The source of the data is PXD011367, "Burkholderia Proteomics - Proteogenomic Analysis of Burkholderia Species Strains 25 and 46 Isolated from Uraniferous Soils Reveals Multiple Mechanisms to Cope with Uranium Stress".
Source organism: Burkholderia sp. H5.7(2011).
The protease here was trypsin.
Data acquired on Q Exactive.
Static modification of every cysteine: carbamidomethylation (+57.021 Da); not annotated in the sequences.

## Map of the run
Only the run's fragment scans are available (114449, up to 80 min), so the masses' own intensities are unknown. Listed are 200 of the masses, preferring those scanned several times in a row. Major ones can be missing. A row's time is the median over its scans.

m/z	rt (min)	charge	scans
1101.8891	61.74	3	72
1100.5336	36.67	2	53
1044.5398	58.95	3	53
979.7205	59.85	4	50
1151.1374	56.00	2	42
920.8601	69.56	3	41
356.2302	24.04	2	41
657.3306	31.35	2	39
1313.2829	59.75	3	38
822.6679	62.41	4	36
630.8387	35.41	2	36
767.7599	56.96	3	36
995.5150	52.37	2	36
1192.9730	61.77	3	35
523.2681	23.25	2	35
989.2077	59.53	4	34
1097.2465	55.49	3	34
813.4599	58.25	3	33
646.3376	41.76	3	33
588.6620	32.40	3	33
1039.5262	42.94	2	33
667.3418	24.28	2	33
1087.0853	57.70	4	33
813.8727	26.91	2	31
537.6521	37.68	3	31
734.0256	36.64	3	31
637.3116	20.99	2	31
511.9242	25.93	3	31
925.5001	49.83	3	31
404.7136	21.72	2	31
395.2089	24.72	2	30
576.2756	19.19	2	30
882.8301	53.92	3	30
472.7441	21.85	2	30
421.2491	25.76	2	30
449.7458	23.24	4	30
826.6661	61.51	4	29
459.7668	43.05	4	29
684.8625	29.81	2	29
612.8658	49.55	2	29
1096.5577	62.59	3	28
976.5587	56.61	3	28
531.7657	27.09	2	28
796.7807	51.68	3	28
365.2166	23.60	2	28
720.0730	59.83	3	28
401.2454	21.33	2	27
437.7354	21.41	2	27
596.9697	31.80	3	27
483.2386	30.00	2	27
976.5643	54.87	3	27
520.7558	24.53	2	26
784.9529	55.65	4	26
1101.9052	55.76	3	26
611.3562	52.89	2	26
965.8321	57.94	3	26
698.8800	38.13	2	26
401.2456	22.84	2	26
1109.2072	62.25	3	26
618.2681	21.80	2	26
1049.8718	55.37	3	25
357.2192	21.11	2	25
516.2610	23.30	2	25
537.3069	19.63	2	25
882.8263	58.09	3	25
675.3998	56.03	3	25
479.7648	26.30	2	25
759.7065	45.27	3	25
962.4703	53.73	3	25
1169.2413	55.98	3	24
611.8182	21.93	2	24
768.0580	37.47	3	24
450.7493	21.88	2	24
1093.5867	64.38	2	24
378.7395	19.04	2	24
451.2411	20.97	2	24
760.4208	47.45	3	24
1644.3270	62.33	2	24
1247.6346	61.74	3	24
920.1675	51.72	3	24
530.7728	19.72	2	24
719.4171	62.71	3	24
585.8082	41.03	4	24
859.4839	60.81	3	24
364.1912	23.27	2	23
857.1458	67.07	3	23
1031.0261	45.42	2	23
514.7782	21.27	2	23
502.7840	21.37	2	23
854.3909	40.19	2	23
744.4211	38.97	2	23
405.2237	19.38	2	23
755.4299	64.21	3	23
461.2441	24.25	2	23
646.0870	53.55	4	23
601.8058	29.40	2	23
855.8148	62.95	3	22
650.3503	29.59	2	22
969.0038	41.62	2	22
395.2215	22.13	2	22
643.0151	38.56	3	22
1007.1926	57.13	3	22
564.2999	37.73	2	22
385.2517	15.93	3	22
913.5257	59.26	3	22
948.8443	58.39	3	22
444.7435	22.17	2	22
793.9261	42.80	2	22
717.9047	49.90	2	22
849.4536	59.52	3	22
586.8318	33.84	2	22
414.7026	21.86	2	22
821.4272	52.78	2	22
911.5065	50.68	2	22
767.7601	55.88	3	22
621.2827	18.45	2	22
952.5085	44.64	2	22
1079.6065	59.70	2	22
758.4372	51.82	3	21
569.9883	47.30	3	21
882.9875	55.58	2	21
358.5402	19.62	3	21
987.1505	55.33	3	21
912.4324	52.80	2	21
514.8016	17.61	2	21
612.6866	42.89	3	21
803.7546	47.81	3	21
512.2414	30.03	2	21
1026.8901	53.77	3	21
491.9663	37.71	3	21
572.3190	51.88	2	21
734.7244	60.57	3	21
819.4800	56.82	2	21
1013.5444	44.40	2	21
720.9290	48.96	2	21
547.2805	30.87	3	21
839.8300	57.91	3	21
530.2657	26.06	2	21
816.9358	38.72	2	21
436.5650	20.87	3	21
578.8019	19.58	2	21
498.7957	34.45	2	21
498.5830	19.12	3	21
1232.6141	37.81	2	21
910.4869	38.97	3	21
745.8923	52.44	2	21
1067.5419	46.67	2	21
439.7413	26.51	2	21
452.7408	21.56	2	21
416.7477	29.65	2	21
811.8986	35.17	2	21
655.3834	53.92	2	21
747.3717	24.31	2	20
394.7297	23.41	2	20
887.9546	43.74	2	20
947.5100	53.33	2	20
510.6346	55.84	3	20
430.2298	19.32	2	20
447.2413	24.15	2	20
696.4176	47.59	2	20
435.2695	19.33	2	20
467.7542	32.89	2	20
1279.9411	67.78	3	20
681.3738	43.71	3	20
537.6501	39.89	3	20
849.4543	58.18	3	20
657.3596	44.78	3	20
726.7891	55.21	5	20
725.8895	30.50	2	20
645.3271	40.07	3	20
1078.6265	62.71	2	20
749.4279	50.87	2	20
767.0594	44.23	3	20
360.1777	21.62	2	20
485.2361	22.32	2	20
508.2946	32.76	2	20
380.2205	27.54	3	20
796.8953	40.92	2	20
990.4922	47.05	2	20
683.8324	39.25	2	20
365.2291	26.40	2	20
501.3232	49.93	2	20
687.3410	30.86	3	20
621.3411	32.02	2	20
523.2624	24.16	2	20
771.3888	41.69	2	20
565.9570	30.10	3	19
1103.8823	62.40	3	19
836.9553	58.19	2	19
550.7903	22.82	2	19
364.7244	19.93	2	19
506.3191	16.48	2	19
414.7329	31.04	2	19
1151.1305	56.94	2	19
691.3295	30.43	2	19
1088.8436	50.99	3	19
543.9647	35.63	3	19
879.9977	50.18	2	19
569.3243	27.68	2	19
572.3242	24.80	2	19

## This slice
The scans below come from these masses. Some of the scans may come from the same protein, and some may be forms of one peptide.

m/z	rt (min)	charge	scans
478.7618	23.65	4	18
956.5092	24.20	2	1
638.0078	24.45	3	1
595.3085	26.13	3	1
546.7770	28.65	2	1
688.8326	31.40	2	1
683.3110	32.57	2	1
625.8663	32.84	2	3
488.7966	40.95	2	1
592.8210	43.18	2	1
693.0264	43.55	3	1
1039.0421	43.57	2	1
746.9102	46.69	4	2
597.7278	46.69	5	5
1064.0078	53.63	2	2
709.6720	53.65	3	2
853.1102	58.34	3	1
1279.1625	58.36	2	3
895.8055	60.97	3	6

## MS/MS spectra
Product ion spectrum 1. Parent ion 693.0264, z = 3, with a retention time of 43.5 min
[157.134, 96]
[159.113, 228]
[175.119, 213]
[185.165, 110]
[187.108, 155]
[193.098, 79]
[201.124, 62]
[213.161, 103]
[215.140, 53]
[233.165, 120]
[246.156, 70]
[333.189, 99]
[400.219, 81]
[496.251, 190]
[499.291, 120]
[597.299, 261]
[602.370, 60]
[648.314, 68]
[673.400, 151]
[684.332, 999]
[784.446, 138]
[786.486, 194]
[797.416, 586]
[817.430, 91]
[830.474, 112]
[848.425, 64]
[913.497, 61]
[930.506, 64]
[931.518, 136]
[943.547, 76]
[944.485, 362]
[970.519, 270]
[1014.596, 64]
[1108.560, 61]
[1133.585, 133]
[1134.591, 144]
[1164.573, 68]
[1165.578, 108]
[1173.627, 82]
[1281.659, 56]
Proposed peptides:
* SVVKDGVVEGYFLSTYSAR - 0.99
Protein: Metalloprotease PmbA (pmbA, A0A102MNM3, Burkholderia ubonensis)
Annotated peaks: 684.332 -> y6 | 797.416 -> y7 | 944.485 -> y8 | 970.519 -> b10 | 597.299 -> y5 | 159.113 -> a2 | 175.119 -> y1 | 496.251 -> y4 | 187.108 -> b2 | 1134.591 -> b11 13C | 1133.585 -> b11 | 333.189 -> y3 | 400.219 -> internal VKDG | 246.156 -> y2 | 1164.573 -> y10 | 201.124 -> internal LS | 913.497 -> b9

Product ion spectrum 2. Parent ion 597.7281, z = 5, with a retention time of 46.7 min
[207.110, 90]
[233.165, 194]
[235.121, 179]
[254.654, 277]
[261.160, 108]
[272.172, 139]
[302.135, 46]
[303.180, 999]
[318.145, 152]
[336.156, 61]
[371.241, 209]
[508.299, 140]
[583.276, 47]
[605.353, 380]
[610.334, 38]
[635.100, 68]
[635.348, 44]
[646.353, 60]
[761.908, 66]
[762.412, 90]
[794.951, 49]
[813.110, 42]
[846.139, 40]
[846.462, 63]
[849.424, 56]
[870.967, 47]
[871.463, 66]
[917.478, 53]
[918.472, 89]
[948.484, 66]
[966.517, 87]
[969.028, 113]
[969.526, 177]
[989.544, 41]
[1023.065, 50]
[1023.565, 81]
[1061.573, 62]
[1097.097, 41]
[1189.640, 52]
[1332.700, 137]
Proposed peptides:
* TSFLVDSLGKPVFAPHVQIVEDPHVPR - 0.80
* TSFLVDSLGKPVFAPHIQVVEDPHVPR - 0.15
More than one peptide fits the precursor and some of the fragments.
Protein: Metalloprotease PmbA (pmbA, A0A102MNM3, Burkholderia ubonensis), if the peptide is right
Annotated peaks (top candidate): 303.180 -> y5^2 | 605.353 -> y5 | 254.654 -> y4^2 | 371.241 -> y3 | 233.165 -> internal FL-CO | 235.121 -> internal PH | 969.526 -> y17^2 13C | 318.145 -> b3-H2O | 508.299 -> y4 | 272.172 -> y2 | 969.028 -> y17^2 | 261.160 -> internal FL | 762.412 -> y13^2 13C | 761.908 -> y13^2 | 948.484 -> y8 | 871.463 -> y15^2 13C | 1061.573 -> y9 | 336.156 -> b3 | 646.353 -> y17^3 | 849.424 -> y7 | 1189.640 -> y10 | 870.967 -> y15^2 | 302.135 -> internal VDS | 813.110 -> y22^3

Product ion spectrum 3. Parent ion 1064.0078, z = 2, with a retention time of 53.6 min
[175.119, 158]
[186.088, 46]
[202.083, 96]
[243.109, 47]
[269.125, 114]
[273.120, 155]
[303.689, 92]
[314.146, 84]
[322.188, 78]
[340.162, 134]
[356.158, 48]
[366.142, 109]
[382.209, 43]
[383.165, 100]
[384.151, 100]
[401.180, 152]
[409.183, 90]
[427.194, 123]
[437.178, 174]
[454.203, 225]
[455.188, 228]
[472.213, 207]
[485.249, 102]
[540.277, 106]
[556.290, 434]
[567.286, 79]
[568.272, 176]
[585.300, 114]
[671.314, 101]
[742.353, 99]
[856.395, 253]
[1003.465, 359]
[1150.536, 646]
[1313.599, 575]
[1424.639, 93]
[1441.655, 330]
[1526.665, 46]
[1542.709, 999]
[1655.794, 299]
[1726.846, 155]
Proposed peptides:
* AGANSAITQYFFNADAYFR - 0.99
Protein: Methylenetetrahydrofolate reductase (metF, A0AAQ0JFF5, Burkholderia cepacia)
Annotated peaks: 1542.709 -> y12 | 1150.536 -> y9 | 1313.599 -> y10 | 556.290 -> y4 | 1003.465 -> y8 | 1441.655 -> y11 | 1655.794 -> y13 | 856.395 -> y7 | 455.188 -> b6-NH3 | 454.203 -> b6-H2O | 472.213 -> b6 | 568.272 -> b7-NH3 | 175.119 -> y1 | 273.120 -> internal ANS | 1726.846 -> y14 | 401.180 -> b5 | 585.300 -> b7 | 485.249 -> y3 | 671.314 -> y5 | 383.165 -> b5-H2O | 384.151 -> b5-NH3 | 742.353 -> y6 | 202.083 -> internal NS | 1424.639 -> y11-NH3 | 314.146 -> b4 | 567.286 -> b7-H2O | 322.188 -> y2 | 243.109 -> internal GAN | 186.088 -> internal AN

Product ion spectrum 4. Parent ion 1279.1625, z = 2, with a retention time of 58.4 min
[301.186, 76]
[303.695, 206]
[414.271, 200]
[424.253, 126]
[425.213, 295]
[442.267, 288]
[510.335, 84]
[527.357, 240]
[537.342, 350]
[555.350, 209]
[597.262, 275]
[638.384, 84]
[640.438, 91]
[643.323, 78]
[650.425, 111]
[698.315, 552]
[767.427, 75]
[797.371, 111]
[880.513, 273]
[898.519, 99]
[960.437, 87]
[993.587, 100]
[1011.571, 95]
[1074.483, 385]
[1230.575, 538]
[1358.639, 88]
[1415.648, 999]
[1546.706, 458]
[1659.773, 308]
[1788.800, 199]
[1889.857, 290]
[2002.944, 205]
Proposed peptides:
* LGTGLLLTELMGQGVNYVTGDYSR - 0.99
Protein: Metalloprotease PmbA (pmbA, A0A102MNM3, Burkholderia ubonensis)
Annotated peaks: 1415.648 -> y13 | 698.315 -> y6 | 1230.575 -> y11 | 1546.706 -> y14 | 1074.483 -> y9 | 537.342 -> b6-H2O | 1659.773 -> y15 | 425.213 -> y3 | 1889.857 -> y17 | 442.267 -> b5 | 597.262 -> y5 | 880.513 -> b9-H2O | 527.357 -> a6 | 555.350 -> b6 | 2002.944 -> y18 | 414.271 -> a5 | 1788.800 -> y16 | 424.253 -> b5-H2O | 650.425 -> b7-H2O | 797.371 -> y7 | 993.587 -> b10-H2O | 898.519 -> b9 | 1358.639 -> y12 | 960.437 -> y8

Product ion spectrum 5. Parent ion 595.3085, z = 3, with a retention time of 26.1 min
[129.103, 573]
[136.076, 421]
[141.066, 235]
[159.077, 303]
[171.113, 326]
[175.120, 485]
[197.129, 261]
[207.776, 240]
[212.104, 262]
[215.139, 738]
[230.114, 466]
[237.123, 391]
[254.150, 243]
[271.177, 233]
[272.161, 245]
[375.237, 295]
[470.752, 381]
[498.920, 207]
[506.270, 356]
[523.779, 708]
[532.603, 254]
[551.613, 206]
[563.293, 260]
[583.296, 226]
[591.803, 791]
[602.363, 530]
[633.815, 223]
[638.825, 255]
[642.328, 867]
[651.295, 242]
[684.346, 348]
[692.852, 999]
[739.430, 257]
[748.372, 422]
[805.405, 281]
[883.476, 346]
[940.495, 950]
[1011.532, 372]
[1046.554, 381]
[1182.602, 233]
Proposed peptides: no confident match

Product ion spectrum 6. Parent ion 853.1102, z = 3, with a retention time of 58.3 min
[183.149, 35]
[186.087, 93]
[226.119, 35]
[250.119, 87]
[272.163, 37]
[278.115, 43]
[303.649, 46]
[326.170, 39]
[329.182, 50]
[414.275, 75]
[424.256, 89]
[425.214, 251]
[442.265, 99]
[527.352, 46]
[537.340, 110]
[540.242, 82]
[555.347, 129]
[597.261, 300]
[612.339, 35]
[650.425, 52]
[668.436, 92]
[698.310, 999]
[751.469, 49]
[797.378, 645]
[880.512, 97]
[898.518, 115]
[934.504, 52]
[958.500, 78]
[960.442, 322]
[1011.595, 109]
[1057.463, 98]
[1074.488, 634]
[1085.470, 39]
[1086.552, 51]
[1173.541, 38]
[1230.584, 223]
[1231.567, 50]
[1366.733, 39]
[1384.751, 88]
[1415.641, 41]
Same neutral mass as scan 4, at another charge and at about the same time. Shared peaks include scan 4's y3, y5, y6, y7, y8, y9, y11 and y13.
Proposed peptides:
* LGTGLLLTELMGQGVNYVTGDYSR - 0.99
Protein: Metalloprotease PmbA (pmbA, A0A102MNM3, Burkholderia ubonensis)
Annotated peaks: 698.310 -> y6 | 797.378 -> y7 | 1074.488 -> y9 | 960.442 -> y8 | 597.261 -> y5 | 425.214 -> y3 | 1230.584 -> y11 | 555.347 -> b6 | 898.518 -> b9 | 537.340 -> b6-H2O | 1011.595 -> b10 | 442.265 -> b5 | 1057.463 -> y9-NH3 | 880.512 -> b9-H2O | 186.087 -> internal GQ | 668.436 -> b7 | 424.256 -> b5-H2O | 1384.751 -> b14 | 250.119 -> internal NY-CO | 540.242 -> y4 | 650.425 -> b7-H2O | 329.182 -> b4 | 751.469 -> b8-H2O | 527.352 -> a6 | 278.115 -> internal NY | 1415.641 -> y13 | 1366.733 -> b14-H2O | 1173.541 -> y10 | 272.163 -> b3

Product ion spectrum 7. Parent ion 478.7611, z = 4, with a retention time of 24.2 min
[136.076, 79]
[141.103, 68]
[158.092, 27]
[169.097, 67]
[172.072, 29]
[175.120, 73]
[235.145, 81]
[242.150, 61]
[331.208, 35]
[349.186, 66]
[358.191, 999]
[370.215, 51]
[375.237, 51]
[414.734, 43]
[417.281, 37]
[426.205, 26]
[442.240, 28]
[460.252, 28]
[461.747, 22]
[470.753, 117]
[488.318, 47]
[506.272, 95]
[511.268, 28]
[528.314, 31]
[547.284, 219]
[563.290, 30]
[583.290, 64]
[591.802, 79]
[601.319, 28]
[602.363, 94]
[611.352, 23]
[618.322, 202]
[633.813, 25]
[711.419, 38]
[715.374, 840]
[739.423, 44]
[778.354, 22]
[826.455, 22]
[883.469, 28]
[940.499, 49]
Proposed peptides: no confident match

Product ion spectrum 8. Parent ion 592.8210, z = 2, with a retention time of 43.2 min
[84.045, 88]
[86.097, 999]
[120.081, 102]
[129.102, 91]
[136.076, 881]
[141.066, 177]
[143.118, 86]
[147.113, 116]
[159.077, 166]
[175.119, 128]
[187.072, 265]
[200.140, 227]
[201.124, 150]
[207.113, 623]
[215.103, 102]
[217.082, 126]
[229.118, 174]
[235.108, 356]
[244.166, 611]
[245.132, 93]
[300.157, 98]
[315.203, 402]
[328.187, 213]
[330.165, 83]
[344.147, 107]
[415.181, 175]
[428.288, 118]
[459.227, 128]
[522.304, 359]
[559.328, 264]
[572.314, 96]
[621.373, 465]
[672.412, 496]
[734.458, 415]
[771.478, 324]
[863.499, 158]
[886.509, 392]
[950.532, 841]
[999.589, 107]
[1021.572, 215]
Proposed peptides:
* YASELVSFIR - 0.99
Protein: Methylenetetrahydrofolate reductase (metF, A0AAQ0JFF5, Burkholderia cepacia)
Annotated peaks: 86.097 -> immonium L/I | 136.076 -> immonium Y | 950.532 -> y8 | 207.113 -> a2 | 621.373 -> y5 | 734.458 -> y6 | 522.304 -> y4 | 235.108 -> b2 | 1021.572 -> y9 | 141.066 -> internal AS-H2O | 159.077 -> internal AS | 863.499 -> y7 | 175.119 -> y1 | 217.082 -> internal SE | 120.081 -> immonium F | 84.045 -> immonium E-H2O | 330.165 -> internal SEL
Another precursor seems to contribute: ADLDVIMIAPK, 2+, precursor 593.33. Ions: 147.113 -> y1 | 187.072 -> b2 | 244.166 -> y2 | 300.157 -> b3 | 315.203 -> y3 | 415.181 -> b4 | 428.288 -> y4 | 559.328 -> y5 | 672.412 -> y6 | 771.478 -> y7 | 886.509 -> y8 | 999.589 -> y9

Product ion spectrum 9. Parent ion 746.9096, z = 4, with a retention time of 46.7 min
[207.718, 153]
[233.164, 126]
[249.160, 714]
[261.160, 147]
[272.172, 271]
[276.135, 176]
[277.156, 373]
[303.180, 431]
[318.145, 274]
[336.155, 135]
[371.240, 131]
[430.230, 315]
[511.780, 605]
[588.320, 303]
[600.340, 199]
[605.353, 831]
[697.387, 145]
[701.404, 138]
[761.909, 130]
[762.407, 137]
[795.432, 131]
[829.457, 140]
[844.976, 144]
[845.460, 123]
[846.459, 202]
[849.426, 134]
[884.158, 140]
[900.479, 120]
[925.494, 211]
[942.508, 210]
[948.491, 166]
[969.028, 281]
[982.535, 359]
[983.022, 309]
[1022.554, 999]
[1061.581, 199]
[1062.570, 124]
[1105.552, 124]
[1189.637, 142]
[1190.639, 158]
Proposed peptides:
* TSFLVDSLGKPVFAPHVQIVEDPHVPR - 0.85
Protein: Metalloprotease PmbA (pmbA, A0A102MNM3, Burkholderia ubonensis)
Annotated peaks: 605.353 -> y5 | 303.180 -> y5^2 | 588.320 -> y5-NH3 | 969.028 -> y17^2 | 318.145 -> b3-H2O | 272.172 -> y2 | 1061.581 -> y9 | 948.491 -> y8 | 1190.639 -> b22^2 | 1189.637 -> y10 | 762.407 -> y13^2 13C | 336.155 -> b3 | 849.426 -> y7 | 371.240 -> y3 | 761.909 -> y13^2

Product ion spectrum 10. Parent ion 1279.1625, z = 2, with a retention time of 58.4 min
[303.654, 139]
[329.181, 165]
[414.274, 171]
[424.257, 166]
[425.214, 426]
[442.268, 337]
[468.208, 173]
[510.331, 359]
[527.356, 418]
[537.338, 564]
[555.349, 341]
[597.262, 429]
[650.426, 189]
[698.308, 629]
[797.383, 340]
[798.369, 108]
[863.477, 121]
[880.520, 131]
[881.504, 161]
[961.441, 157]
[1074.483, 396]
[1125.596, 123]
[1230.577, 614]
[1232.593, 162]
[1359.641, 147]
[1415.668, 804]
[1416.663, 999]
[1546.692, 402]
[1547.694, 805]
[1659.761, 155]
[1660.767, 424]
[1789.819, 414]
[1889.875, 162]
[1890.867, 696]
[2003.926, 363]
Same precursor as scan 4 and at about the same time. The peaks in common include that scan's y6, y7, y9, y11, y13, y14, y15 and y17.
Proposed peptides:
* LGTGLLLTELMGQGVNYVTGDYSR - 0.99
Protein: Metalloprotease PmbA (pmbA, A0A102MNM3, Burkholderia ubonensis)
Annotated peaks: 1416.663 -> y13 13C | 1415.668 -> y13 | 698.308 -> y6 | 1230.577 -> y11 | 537.338 -> b6-H2O | 597.262 -> y5 | 425.214 -> y3 | 527.356 -> a6 | 1546.692 -> y14 | 1074.483 -> y9 | 555.349 -> b6 | 797.383 -> y7 | 442.268 -> b5 | 650.426 -> b7-H2O | 414.274 -> a5 | 424.257 -> b5-H2O | 329.181 -> b4 | 1889.875 -> y17 | 1659.761 -> y15 | 880.520 -> b9-H2O

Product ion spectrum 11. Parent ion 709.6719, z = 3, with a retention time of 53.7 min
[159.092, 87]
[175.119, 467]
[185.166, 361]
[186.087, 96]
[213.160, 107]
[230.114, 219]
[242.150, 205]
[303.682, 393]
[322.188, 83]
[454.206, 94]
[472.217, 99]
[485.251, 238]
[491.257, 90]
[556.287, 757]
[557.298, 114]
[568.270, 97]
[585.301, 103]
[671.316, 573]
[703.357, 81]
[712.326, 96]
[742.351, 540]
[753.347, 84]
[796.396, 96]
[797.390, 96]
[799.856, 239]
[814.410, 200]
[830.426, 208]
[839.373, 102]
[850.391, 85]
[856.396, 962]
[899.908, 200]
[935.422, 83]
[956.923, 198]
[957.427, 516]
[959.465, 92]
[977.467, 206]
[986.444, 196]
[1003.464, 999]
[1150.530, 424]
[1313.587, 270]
Same neutral mass as scan 3, at another charge and at about the same time. Recurring here: that scan's y3, y4, y5, y6, y7, y8, y9 and y10.
Proposed peptides:
* AGANSAITQYFFNADAYFR - 0.99
Protein: Methylenetetrahydrofolate reductase (metF, A0AAQ0JFF5, Burkholderia cepacia)
Annotated peaks: 1003.464 -> y8 | 856.396 -> y7 | 556.287 -> y4 | 671.316 -> y5 | 742.351 -> y6 | 175.119 -> y1 | 1150.530 -> y9 | 1313.587 -> y10 | 485.251 -> y3 | 230.114 -> internal TQ | 977.467 -> b10 | 814.410 -> b9 | 986.444 -> y8-NH3 | 585.301 -> b7 | 839.373 -> y7-NH3 | 472.217 -> b6 | 568.270 -> b7-NH3 | 186.087 -> internal AN | 712.326 -> y11-H2O^2 | 796.396 -> b9-H2O | 454.206 -> b6-H2O | 959.465 -> b10-H2O | 322.188 -> y2

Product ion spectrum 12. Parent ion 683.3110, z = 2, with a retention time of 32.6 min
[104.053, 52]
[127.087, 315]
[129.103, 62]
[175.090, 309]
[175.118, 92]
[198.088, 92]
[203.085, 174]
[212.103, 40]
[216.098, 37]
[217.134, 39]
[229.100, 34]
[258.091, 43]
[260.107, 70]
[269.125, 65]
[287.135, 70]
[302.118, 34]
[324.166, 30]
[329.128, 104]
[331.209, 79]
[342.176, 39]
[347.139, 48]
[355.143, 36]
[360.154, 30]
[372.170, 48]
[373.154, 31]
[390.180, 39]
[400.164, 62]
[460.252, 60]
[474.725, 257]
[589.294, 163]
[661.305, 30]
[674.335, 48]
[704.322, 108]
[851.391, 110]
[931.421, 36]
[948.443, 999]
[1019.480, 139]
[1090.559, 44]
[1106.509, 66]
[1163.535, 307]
Proposed peptides:
* AMGSAPFDEEGVR - 0.99
Protein: Metalloprotease PmbA (pmbA, A0A102MNM3, Burkholderia ubonensis)
Annotated peaks: 948.443 -> y8 | 175.090 -> a2 | 1163.535 -> y11 | 474.725 -> y8^2 | 203.085 -> b2 | 589.294 -> y5 | 1019.480 -> y9 | 851.391 -> y7 | 704.322 -> y6 | 329.128 -> b4-H2O | 198.088 -> internal GSA-H2O | 175.118 -> y1 | 331.209 -> y3 | 260.107 -> b3 | 1106.509 -> y10 | 400.164 -> b5-H2O | 460.252 -> y4 | 104.053 -> immonium M | 347.139 -> b4 | 216.098 -> internal GSA | 931.421 -> y8-NH3 | 360.154 -> internal PFD

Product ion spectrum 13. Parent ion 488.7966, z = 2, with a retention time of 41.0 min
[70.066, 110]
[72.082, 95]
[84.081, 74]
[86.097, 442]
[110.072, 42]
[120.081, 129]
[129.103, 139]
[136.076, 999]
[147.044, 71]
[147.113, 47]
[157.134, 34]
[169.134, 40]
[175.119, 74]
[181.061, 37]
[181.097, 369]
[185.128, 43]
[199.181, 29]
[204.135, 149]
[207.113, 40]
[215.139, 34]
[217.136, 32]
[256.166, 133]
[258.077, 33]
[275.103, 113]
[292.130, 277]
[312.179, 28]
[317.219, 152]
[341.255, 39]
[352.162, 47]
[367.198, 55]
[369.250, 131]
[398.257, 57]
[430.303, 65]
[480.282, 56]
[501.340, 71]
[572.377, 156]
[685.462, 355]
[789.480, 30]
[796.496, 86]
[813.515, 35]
Proposed peptides:
* YQLAALLGK - 0.99
Protein: MarR family transcriptional regulator (WJ53_21210, A0AB73FT40, Burkholderia ubonensis)
Annotated peaks: 136.076 -> immonium Y | 86.097 -> immonium L/I | 685.462 -> y7 | 292.130 -> b2 | 572.377 -> y6 | 317.219 -> y3 | 204.135 -> y2 | 129.103 -> y1-H2O | 256.166 -> internal LAA | 369.250 -> internal LAAL | 275.103 -> b2-NH3 | 796.496 -> y8-NH3 | 84.081 -> immonium K-NH3 | 501.340 -> y5 | 430.303 -> y4 | 480.282 -> prec-NH3^2 | 147.113 -> y1 | 185.128 -> internal LA | 813.515 -> y8 | 157.134 -> internal LA-CO

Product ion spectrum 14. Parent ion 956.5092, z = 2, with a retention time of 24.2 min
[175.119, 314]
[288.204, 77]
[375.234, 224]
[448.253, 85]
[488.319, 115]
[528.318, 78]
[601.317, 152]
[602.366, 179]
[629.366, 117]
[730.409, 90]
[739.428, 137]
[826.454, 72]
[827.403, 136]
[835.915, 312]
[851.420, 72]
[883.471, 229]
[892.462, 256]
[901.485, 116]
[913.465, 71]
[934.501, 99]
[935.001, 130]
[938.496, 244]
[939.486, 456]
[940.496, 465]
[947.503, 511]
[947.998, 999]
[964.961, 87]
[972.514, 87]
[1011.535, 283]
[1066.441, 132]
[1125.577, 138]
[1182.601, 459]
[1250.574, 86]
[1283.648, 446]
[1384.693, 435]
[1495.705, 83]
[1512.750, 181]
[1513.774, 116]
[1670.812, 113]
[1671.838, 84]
Proposed peptides: no confident match

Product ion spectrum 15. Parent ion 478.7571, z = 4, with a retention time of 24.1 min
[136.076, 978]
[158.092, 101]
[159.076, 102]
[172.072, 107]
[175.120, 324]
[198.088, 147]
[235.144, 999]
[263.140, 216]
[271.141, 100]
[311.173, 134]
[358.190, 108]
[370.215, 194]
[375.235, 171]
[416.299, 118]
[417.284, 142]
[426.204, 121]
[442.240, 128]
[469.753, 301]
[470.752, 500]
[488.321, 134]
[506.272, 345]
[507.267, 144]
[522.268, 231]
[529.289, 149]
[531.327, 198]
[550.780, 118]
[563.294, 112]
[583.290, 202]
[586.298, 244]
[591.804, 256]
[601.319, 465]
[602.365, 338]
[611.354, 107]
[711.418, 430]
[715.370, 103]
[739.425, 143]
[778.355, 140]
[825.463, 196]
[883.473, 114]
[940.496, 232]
Proposed peptides: unassigned

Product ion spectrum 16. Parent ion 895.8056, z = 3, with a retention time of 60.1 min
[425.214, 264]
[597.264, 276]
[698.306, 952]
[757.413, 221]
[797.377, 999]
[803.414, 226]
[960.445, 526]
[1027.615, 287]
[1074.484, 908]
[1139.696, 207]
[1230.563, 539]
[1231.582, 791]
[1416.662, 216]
Relative to scan 4, the neutral mass is about 128.08 Da heavier. Shared peaks include scan 4's y3, y5, y6, y7, y8, y9 and y11.
Proposed peptides:
* KLGTGLLLTELMGQGVNYVTGDYSR - 0.90
Protein: Metalloprotease PmbA (pmbA, A0A102MNM3, Burkholderia ubonensis)
Annotated peaks: 797.377 -> y7 | 698.306 -> y6 | 1074.484 -> y9 | 1230.563 -> y11 | 960.445 -> y8 | 597.264 -> y5 | 425.214 -> y3 | 1139.696 -> b11

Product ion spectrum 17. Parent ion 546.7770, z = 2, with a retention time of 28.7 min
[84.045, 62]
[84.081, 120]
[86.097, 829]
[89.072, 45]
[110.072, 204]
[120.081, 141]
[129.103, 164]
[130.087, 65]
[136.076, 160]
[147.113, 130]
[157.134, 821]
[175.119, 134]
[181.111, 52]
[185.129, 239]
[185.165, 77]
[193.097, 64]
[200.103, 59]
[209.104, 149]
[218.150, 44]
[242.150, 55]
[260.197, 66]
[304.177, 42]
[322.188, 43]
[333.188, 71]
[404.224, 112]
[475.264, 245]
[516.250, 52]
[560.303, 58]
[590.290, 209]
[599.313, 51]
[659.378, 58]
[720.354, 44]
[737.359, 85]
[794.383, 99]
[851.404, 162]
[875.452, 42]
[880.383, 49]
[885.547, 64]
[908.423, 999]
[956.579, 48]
Proposed peptides:
* ALGGGFDAAGTR - 0.99
Protein: MarR family transcriptional regulator (WJ53_21210, A0AB73FT40, Burkholderia ubonensis)
Annotated peaks: 908.423 -> y10 | 86.097 -> immonium L/I | 157.134 -> a2 | 475.264 -> y5 | 185.129 -> b2 | 590.290 -> y6 | 851.404 -> y9 | 120.081 -> immonium F | 175.119 -> y1 | 404.224 -> y4 | 794.383 -> y8 | 737.359 -> y7 | 333.188 -> y3 | 200.103 -> internal AAG | 242.150 -> b3
Another precursor seems to contribute: HALIVGGADLK, 2+, precursor 547.32. Ions: 147.113 -> y1 | 209.104 -> b2 | 260.197 -> y2 | 322.188 -> b3 | 560.303 -> y6 | 659.378 -> y7 | 885.547 -> y9 | 956.579 -> y10

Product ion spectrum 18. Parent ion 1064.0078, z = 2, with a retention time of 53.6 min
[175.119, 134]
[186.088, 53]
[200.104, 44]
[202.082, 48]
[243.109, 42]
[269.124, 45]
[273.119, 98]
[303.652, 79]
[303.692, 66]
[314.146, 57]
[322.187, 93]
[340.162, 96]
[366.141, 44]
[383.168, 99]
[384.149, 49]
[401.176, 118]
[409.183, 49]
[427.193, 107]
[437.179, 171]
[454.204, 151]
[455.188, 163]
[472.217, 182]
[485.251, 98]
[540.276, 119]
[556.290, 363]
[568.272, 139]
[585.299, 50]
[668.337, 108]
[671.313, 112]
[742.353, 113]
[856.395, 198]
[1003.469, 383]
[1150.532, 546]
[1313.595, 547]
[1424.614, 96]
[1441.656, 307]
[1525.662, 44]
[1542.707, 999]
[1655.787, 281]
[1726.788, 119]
The same precursor as scan 3 and at about the same time. The peaks in common include that scan's y6, y7, y8, y9, y10, y11, y12 and y13.
Proposed peptides:
* AGANSAITQYFFNADAYFR - 0.99
Protein: Methylenetetrahydrofolate reductase (metF, A0AAQ0JFF5, Burkholderia cepacia)
Annotated peaks: 1542.707 -> y12 | 1313.595 -> y10 | 1150.532 -> y9 | 1003.469 -> y8 | 556.290 -> y4 | 1441.656 -> y11 | 1655.787 -> y13 | 856.395 -> y7 | 472.217 -> b6 | 455.188 -> b6-NH3 | 454.204 -> b6-H2O | 568.272 -> b7-NH3 | 175.119 -> y1 | 401.176 -> b5 | 742.353 -> y6 | 671.313 -> y5 | 668.337 -> b8-H2O | 383.168 -> b5-H2O | 273.119 -> internal ANS | 485.251 -> y3 | 1424.614 -> y11-NH3 | 322.187 -> y2 | 314.146 -> b4 | 186.088 -> internal AN | 585.299 -> b7 | 384.149 -> b5-NH3 | 202.082 -> internal NS | 200.104 -> b3 | 1525.662 -> y12-NH3 | 243.109 -> internal GAN

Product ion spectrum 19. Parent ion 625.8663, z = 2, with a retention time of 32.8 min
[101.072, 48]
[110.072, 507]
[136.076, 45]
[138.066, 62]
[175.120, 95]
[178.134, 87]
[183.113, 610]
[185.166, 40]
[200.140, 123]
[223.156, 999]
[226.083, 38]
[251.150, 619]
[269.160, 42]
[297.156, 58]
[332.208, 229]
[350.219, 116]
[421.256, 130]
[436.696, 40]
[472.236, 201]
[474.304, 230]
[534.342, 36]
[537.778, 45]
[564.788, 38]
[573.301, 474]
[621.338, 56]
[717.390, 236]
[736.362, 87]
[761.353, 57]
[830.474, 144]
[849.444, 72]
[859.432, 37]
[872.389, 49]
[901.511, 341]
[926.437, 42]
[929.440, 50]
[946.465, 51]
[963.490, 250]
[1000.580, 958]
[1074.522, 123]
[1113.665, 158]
Proposed peptides:
* HIVAIGADSIVR - 0.99
Protein: Metalloprotease PmbA (pmbA, A0A102MNM3, Burkholderia ubonensis)
Annotated peaks: 223.156 -> a2 | 1000.580 -> y10 | 251.150 -> b2 | 110.072 -> immonium H | 901.511 -> y9 | 717.390 -> y7 | 474.304 -> y4 | 332.208 -> b3-H2O | 1113.665 -> y11 | 830.474 -> y8 | 421.256 -> b4 | 350.219 -> b3 | 175.120 -> y1 | 534.342 -> b5

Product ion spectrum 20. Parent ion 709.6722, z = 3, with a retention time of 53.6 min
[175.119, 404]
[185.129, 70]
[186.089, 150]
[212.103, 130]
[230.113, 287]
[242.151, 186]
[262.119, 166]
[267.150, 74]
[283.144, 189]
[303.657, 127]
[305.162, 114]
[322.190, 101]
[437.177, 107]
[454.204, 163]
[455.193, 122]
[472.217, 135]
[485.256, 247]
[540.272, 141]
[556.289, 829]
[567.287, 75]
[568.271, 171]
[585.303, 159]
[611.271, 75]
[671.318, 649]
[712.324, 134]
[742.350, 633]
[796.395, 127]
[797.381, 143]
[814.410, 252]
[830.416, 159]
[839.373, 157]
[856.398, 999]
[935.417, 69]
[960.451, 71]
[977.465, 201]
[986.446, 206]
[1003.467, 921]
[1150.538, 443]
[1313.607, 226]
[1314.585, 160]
Same precursor as scan 11 and at about the same time. Shared peaks include that scan's y3, y4, y5, y6, y7, y8, y9 and y10.
Proposed peptides:
* AGANSAITQYFFNADAYFR - 0.99
Protein: Methylenetetrahydrofolate reductase (metF, A0AAQ0JFF5, Burkholderia cepacia)
Annotated peaks: 856.398 -> y7 | 1003.467 -> y8 | 556.289 -> y4 | 671.318 -> y5 | 742.350 -> y6 | 1150.538 -> y9 | 175.119 -> y1 | 230.113 -> internal TQ | 814.410 -> b9 | 485.256 -> y3 | 1313.607 -> y10 | 986.446 -> y8-NH3 | 977.465 -> b10 | 568.271 -> b7-NH3 | 262.119 -> internal FN | 454.204 -> b6-H2O | 585.303 -> b7 | 839.373 -> y7-NH3 | 186.089 -> internal AN | 797.381 -> b9-NH3 | 472.217 -> b6 | 712.324 -> y11-H2O^2 | 212.103 -> internal TQ-H2O | 796.395 -> b9-H2O | 455.193 -> b6-NH3 | 305.162 -> y2-NH3 | 322.190 -> y2 | 567.287 -> b7-H2O | 960.451 -> b10-NH3 | 185.129 -> internal AI

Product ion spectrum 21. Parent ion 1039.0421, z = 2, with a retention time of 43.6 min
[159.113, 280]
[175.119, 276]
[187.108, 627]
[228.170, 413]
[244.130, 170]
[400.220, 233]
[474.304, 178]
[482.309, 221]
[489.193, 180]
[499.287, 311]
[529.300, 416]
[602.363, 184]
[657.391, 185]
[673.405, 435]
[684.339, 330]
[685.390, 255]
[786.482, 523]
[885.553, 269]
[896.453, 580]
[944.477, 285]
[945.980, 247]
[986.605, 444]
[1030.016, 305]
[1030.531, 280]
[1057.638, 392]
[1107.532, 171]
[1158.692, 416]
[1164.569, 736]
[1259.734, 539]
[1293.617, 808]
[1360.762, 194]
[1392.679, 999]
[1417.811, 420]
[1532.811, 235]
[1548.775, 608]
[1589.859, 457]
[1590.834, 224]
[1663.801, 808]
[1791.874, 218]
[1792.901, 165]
Same neutral mass as scan 1, at another charge and at about the same time. The peaks in common include that scan's b2, y1, y6, y8 and y10.
Proposed peptides:
* SVVKDGVVEGYFLSTYSAR - 0.99
Protein: Metalloprotease PmbA (pmbA, A0A102MNM3, Burkholderia ubonensis)
Annotated peaks: 1392.679 -> y12 | 1293.617 -> y11 | 1663.801 -> y15 | 1164.569 -> y10 | 187.108 -> b2 | 1548.775 -> y14 | 896.453 -> y16^2 | 529.300 -> b5 | 228.170 -> internal VK | 684.339 -> y6 | 1030.016 -> prec-H2O^2 | 944.477 -> y8 | 159.113 -> a2 | 1030.531 -> prec-NH3^2 | 175.119 -> y1 | 685.390 -> b7 | 945.980 -> y17^2 | 400.220 -> internal VKDG | 1791.874 -> y16 | 657.391 -> a7 | 244.130 -> internal KD
Another precursor seems to contribute: TSDNAGDGTTTATVLAQSIVR, 2+, precursor 1039.52. Ions: 474.304 -> y4 | 489.193 -> b5 | 602.363 -> y5 | 673.405 -> y6 | 786.482 -> y7 | 885.553 -> y8 | 986.605 -> y9 | 1057.638 -> y10 | 1158.692 -> y11 | 1259.734 -> y12 | 1417.811 -> y14 | 1589.859 -> y16

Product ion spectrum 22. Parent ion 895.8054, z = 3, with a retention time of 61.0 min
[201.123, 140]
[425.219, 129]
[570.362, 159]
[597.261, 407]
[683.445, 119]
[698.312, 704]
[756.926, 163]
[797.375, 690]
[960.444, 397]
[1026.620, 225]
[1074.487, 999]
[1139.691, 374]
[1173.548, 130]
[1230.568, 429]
The same precursor as scan 16. Shared peaks include scan 16's b11, y3, y5, y6, y7, y8, y9 and y11.
Proposed peptides:
* KLGTGLLLTELMGQGVNYVTGDYSR - 0.99
Protein: Metalloprotease PmbA (pmbA, A0A102MNM3, Burkholderia ubonensis)
Annotated peaks: 1074.487 -> y9 | 698.312 -> y6 | 797.375 -> y7 | 1230.568 -> y11 | 597.261 -> y5 | 960.444 -> y8 | 1139.691 -> b11 | 1026.620 -> b10 | 756.926 -> b15^2 | 570.362 -> b6 | 201.123 -> internal VT | 1173.548 -> y10 | 425.219 -> y3 | 683.445 -> b7

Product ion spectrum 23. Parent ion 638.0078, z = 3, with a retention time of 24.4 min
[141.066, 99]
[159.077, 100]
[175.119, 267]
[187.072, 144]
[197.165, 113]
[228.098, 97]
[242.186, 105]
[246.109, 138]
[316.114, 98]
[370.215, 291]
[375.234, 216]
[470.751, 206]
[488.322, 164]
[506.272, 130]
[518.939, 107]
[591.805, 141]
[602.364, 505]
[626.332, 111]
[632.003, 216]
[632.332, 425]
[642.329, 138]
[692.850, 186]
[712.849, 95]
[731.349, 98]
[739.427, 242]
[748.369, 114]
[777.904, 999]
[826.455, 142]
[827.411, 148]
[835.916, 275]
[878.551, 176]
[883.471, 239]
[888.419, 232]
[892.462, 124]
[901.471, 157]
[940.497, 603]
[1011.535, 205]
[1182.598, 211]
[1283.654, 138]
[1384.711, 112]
Proposed peptides: unknown

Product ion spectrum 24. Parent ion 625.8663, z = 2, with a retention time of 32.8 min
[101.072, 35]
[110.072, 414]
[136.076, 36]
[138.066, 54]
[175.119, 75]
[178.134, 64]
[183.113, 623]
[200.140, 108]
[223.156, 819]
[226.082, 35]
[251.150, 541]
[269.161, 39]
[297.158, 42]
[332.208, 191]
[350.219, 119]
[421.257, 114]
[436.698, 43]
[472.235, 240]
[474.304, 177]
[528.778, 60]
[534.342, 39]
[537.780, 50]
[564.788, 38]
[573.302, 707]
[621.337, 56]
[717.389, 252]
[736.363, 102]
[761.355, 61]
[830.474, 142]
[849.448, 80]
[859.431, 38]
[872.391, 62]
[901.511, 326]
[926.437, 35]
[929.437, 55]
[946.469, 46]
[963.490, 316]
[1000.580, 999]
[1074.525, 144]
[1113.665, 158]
The same precursor as scan 19 and at about the same time. Recurring here: scan 19's b5, y1, y4, y7, y8, y9, y10 and y11.
Proposed peptides:
* HIVAIGADSIVR - 0.99
Protein: Metalloprotease PmbA (pmbA, A0A102MNM3, Burkholderia ubonensis)
Annotated peaks: 1000.580 -> y10 | 223.156 -> a2 | 251.150 -> b2 | 110.072 -> immonium H | 901.511 -> y9 | 717.389 -> y7 | 332.208 -> b3-H2O | 474.304 -> y4 | 1113.665 -> y11 | 830.474 -> y8 | 350.219 -> b3 | 421.257 -> b4 | 175.119 -> y1 | 534.342 -> b5

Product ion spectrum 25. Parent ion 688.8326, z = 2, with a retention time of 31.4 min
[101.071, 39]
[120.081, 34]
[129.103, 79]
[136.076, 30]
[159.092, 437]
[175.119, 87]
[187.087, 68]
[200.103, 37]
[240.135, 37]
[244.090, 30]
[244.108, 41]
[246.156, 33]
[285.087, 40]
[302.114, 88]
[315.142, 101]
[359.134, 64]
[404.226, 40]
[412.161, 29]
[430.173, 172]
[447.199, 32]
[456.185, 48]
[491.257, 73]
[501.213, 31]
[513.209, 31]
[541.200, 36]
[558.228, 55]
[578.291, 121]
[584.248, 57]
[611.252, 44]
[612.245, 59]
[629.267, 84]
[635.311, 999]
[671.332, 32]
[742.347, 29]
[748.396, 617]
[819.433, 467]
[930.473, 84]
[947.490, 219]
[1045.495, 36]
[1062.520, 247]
Proposed peptides:
* AGWDQAIGSSGTAR - 0.99
Protein: Exopolyphosphatase (DM43_3180, A0AA89CDV8, Burkholderia cepacia)
Annotated peaks: 635.311 -> y7 | 748.396 -> y8 | 819.433 -> y9 | 159.092 -> immonium W | 1062.520 -> y11 | 947.490 -> y10 | 430.173 -> b4 | 578.291 -> y6 | 315.142 -> b3 | 302.114 -> internal WD | 175.119 -> y1 | 629.267 -> b6 | 930.473 -> y10-NH3 | 491.257 -> y5 | 359.134 -> internal GWD | 612.245 -> b6-NH3 | 558.228 -> b5 | 611.252 -> b6-H2O | 244.108 -> internal GW | 404.226 -> y4 | 101.071 -> a2 | 200.103 -> internal QA | 541.200 -> b5-NH3 | 1045.495 -> y11-NH3 | 246.156 -> y2 | 501.213 -> internal WDQA | 742.347 -> b7 | 412.161 -> b4-H2O

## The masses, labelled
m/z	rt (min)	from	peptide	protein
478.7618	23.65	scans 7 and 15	not assigned	-
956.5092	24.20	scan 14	not assigned	-
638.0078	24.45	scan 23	not assigned	-
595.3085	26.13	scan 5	not assigned	-
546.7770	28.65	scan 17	ALGGGFDAAGTR	MarR family transcriptional regulator (A0AB73FT40)
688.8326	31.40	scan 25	AGWDQAIGSSGTAR	Exopolyphosphatase (A0AA89CDV8)
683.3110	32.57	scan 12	AMGSAPFDEEGVR	pmbA
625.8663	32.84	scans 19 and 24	HIVAIGADSIVR	pmbA
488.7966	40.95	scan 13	YQLAALLGK	MarR family transcriptional regulator (A0AB73FT40)
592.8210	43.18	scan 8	YASELVSFIR	metF
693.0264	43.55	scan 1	SVVKDGVVEGYFLSTYSAR	pmbA
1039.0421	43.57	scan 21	SVVKDGVVEGYFLSTYSAR	pmbA
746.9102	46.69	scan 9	TSFLVDSLGKPVFAPHVQIVEDPHVPR	pmbA
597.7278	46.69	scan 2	TSFLVDSLGKPVFAPHVQIVEDPHVPR (uncertain)	pmbA, if the peptide is right
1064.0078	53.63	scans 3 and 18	AGANSAITQYFFNADAYFR	metF
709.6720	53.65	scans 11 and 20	AGANSAITQYFFNADAYFR	metF
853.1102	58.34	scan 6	LGTGLLLTELMGQGVNYVTGDYSR	pmbA
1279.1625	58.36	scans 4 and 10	LGTGLLLTELMGQGVNYVTGDYSR	pmbA
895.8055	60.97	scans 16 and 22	KLGTGLLLTELMGQGVNYVTGDYSR	pmbA

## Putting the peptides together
- Scans 1, 4, 6, 9, 10, 12, 16, 19, 21, 22 and 24: 6 peptides of Metalloprotease PmbA (pmbA, A0A102MNM3, Burkholderia ubonensis). These scans cover residues 275-314, 319-337, 372-396 and 427-438 of its 456 residues. Scan 2 may belong here too.
- Scans 3, 8, 11, 18 and 20: 2 peptides of Methylenetetrahydrofolate reductase (metF, A0AAQ0JFF5, Burkholderia cepacia). These scans cover residues 113-122 and 159-177 of its 276 residues.
- Scans 13 and 17: 2 peptides of MarR family transcriptional regulator (WJ53_21210, A0AB73FT40, Burkholderia ubonensis). These scans cover residues 258-266 and 472-483 of its 504 residues.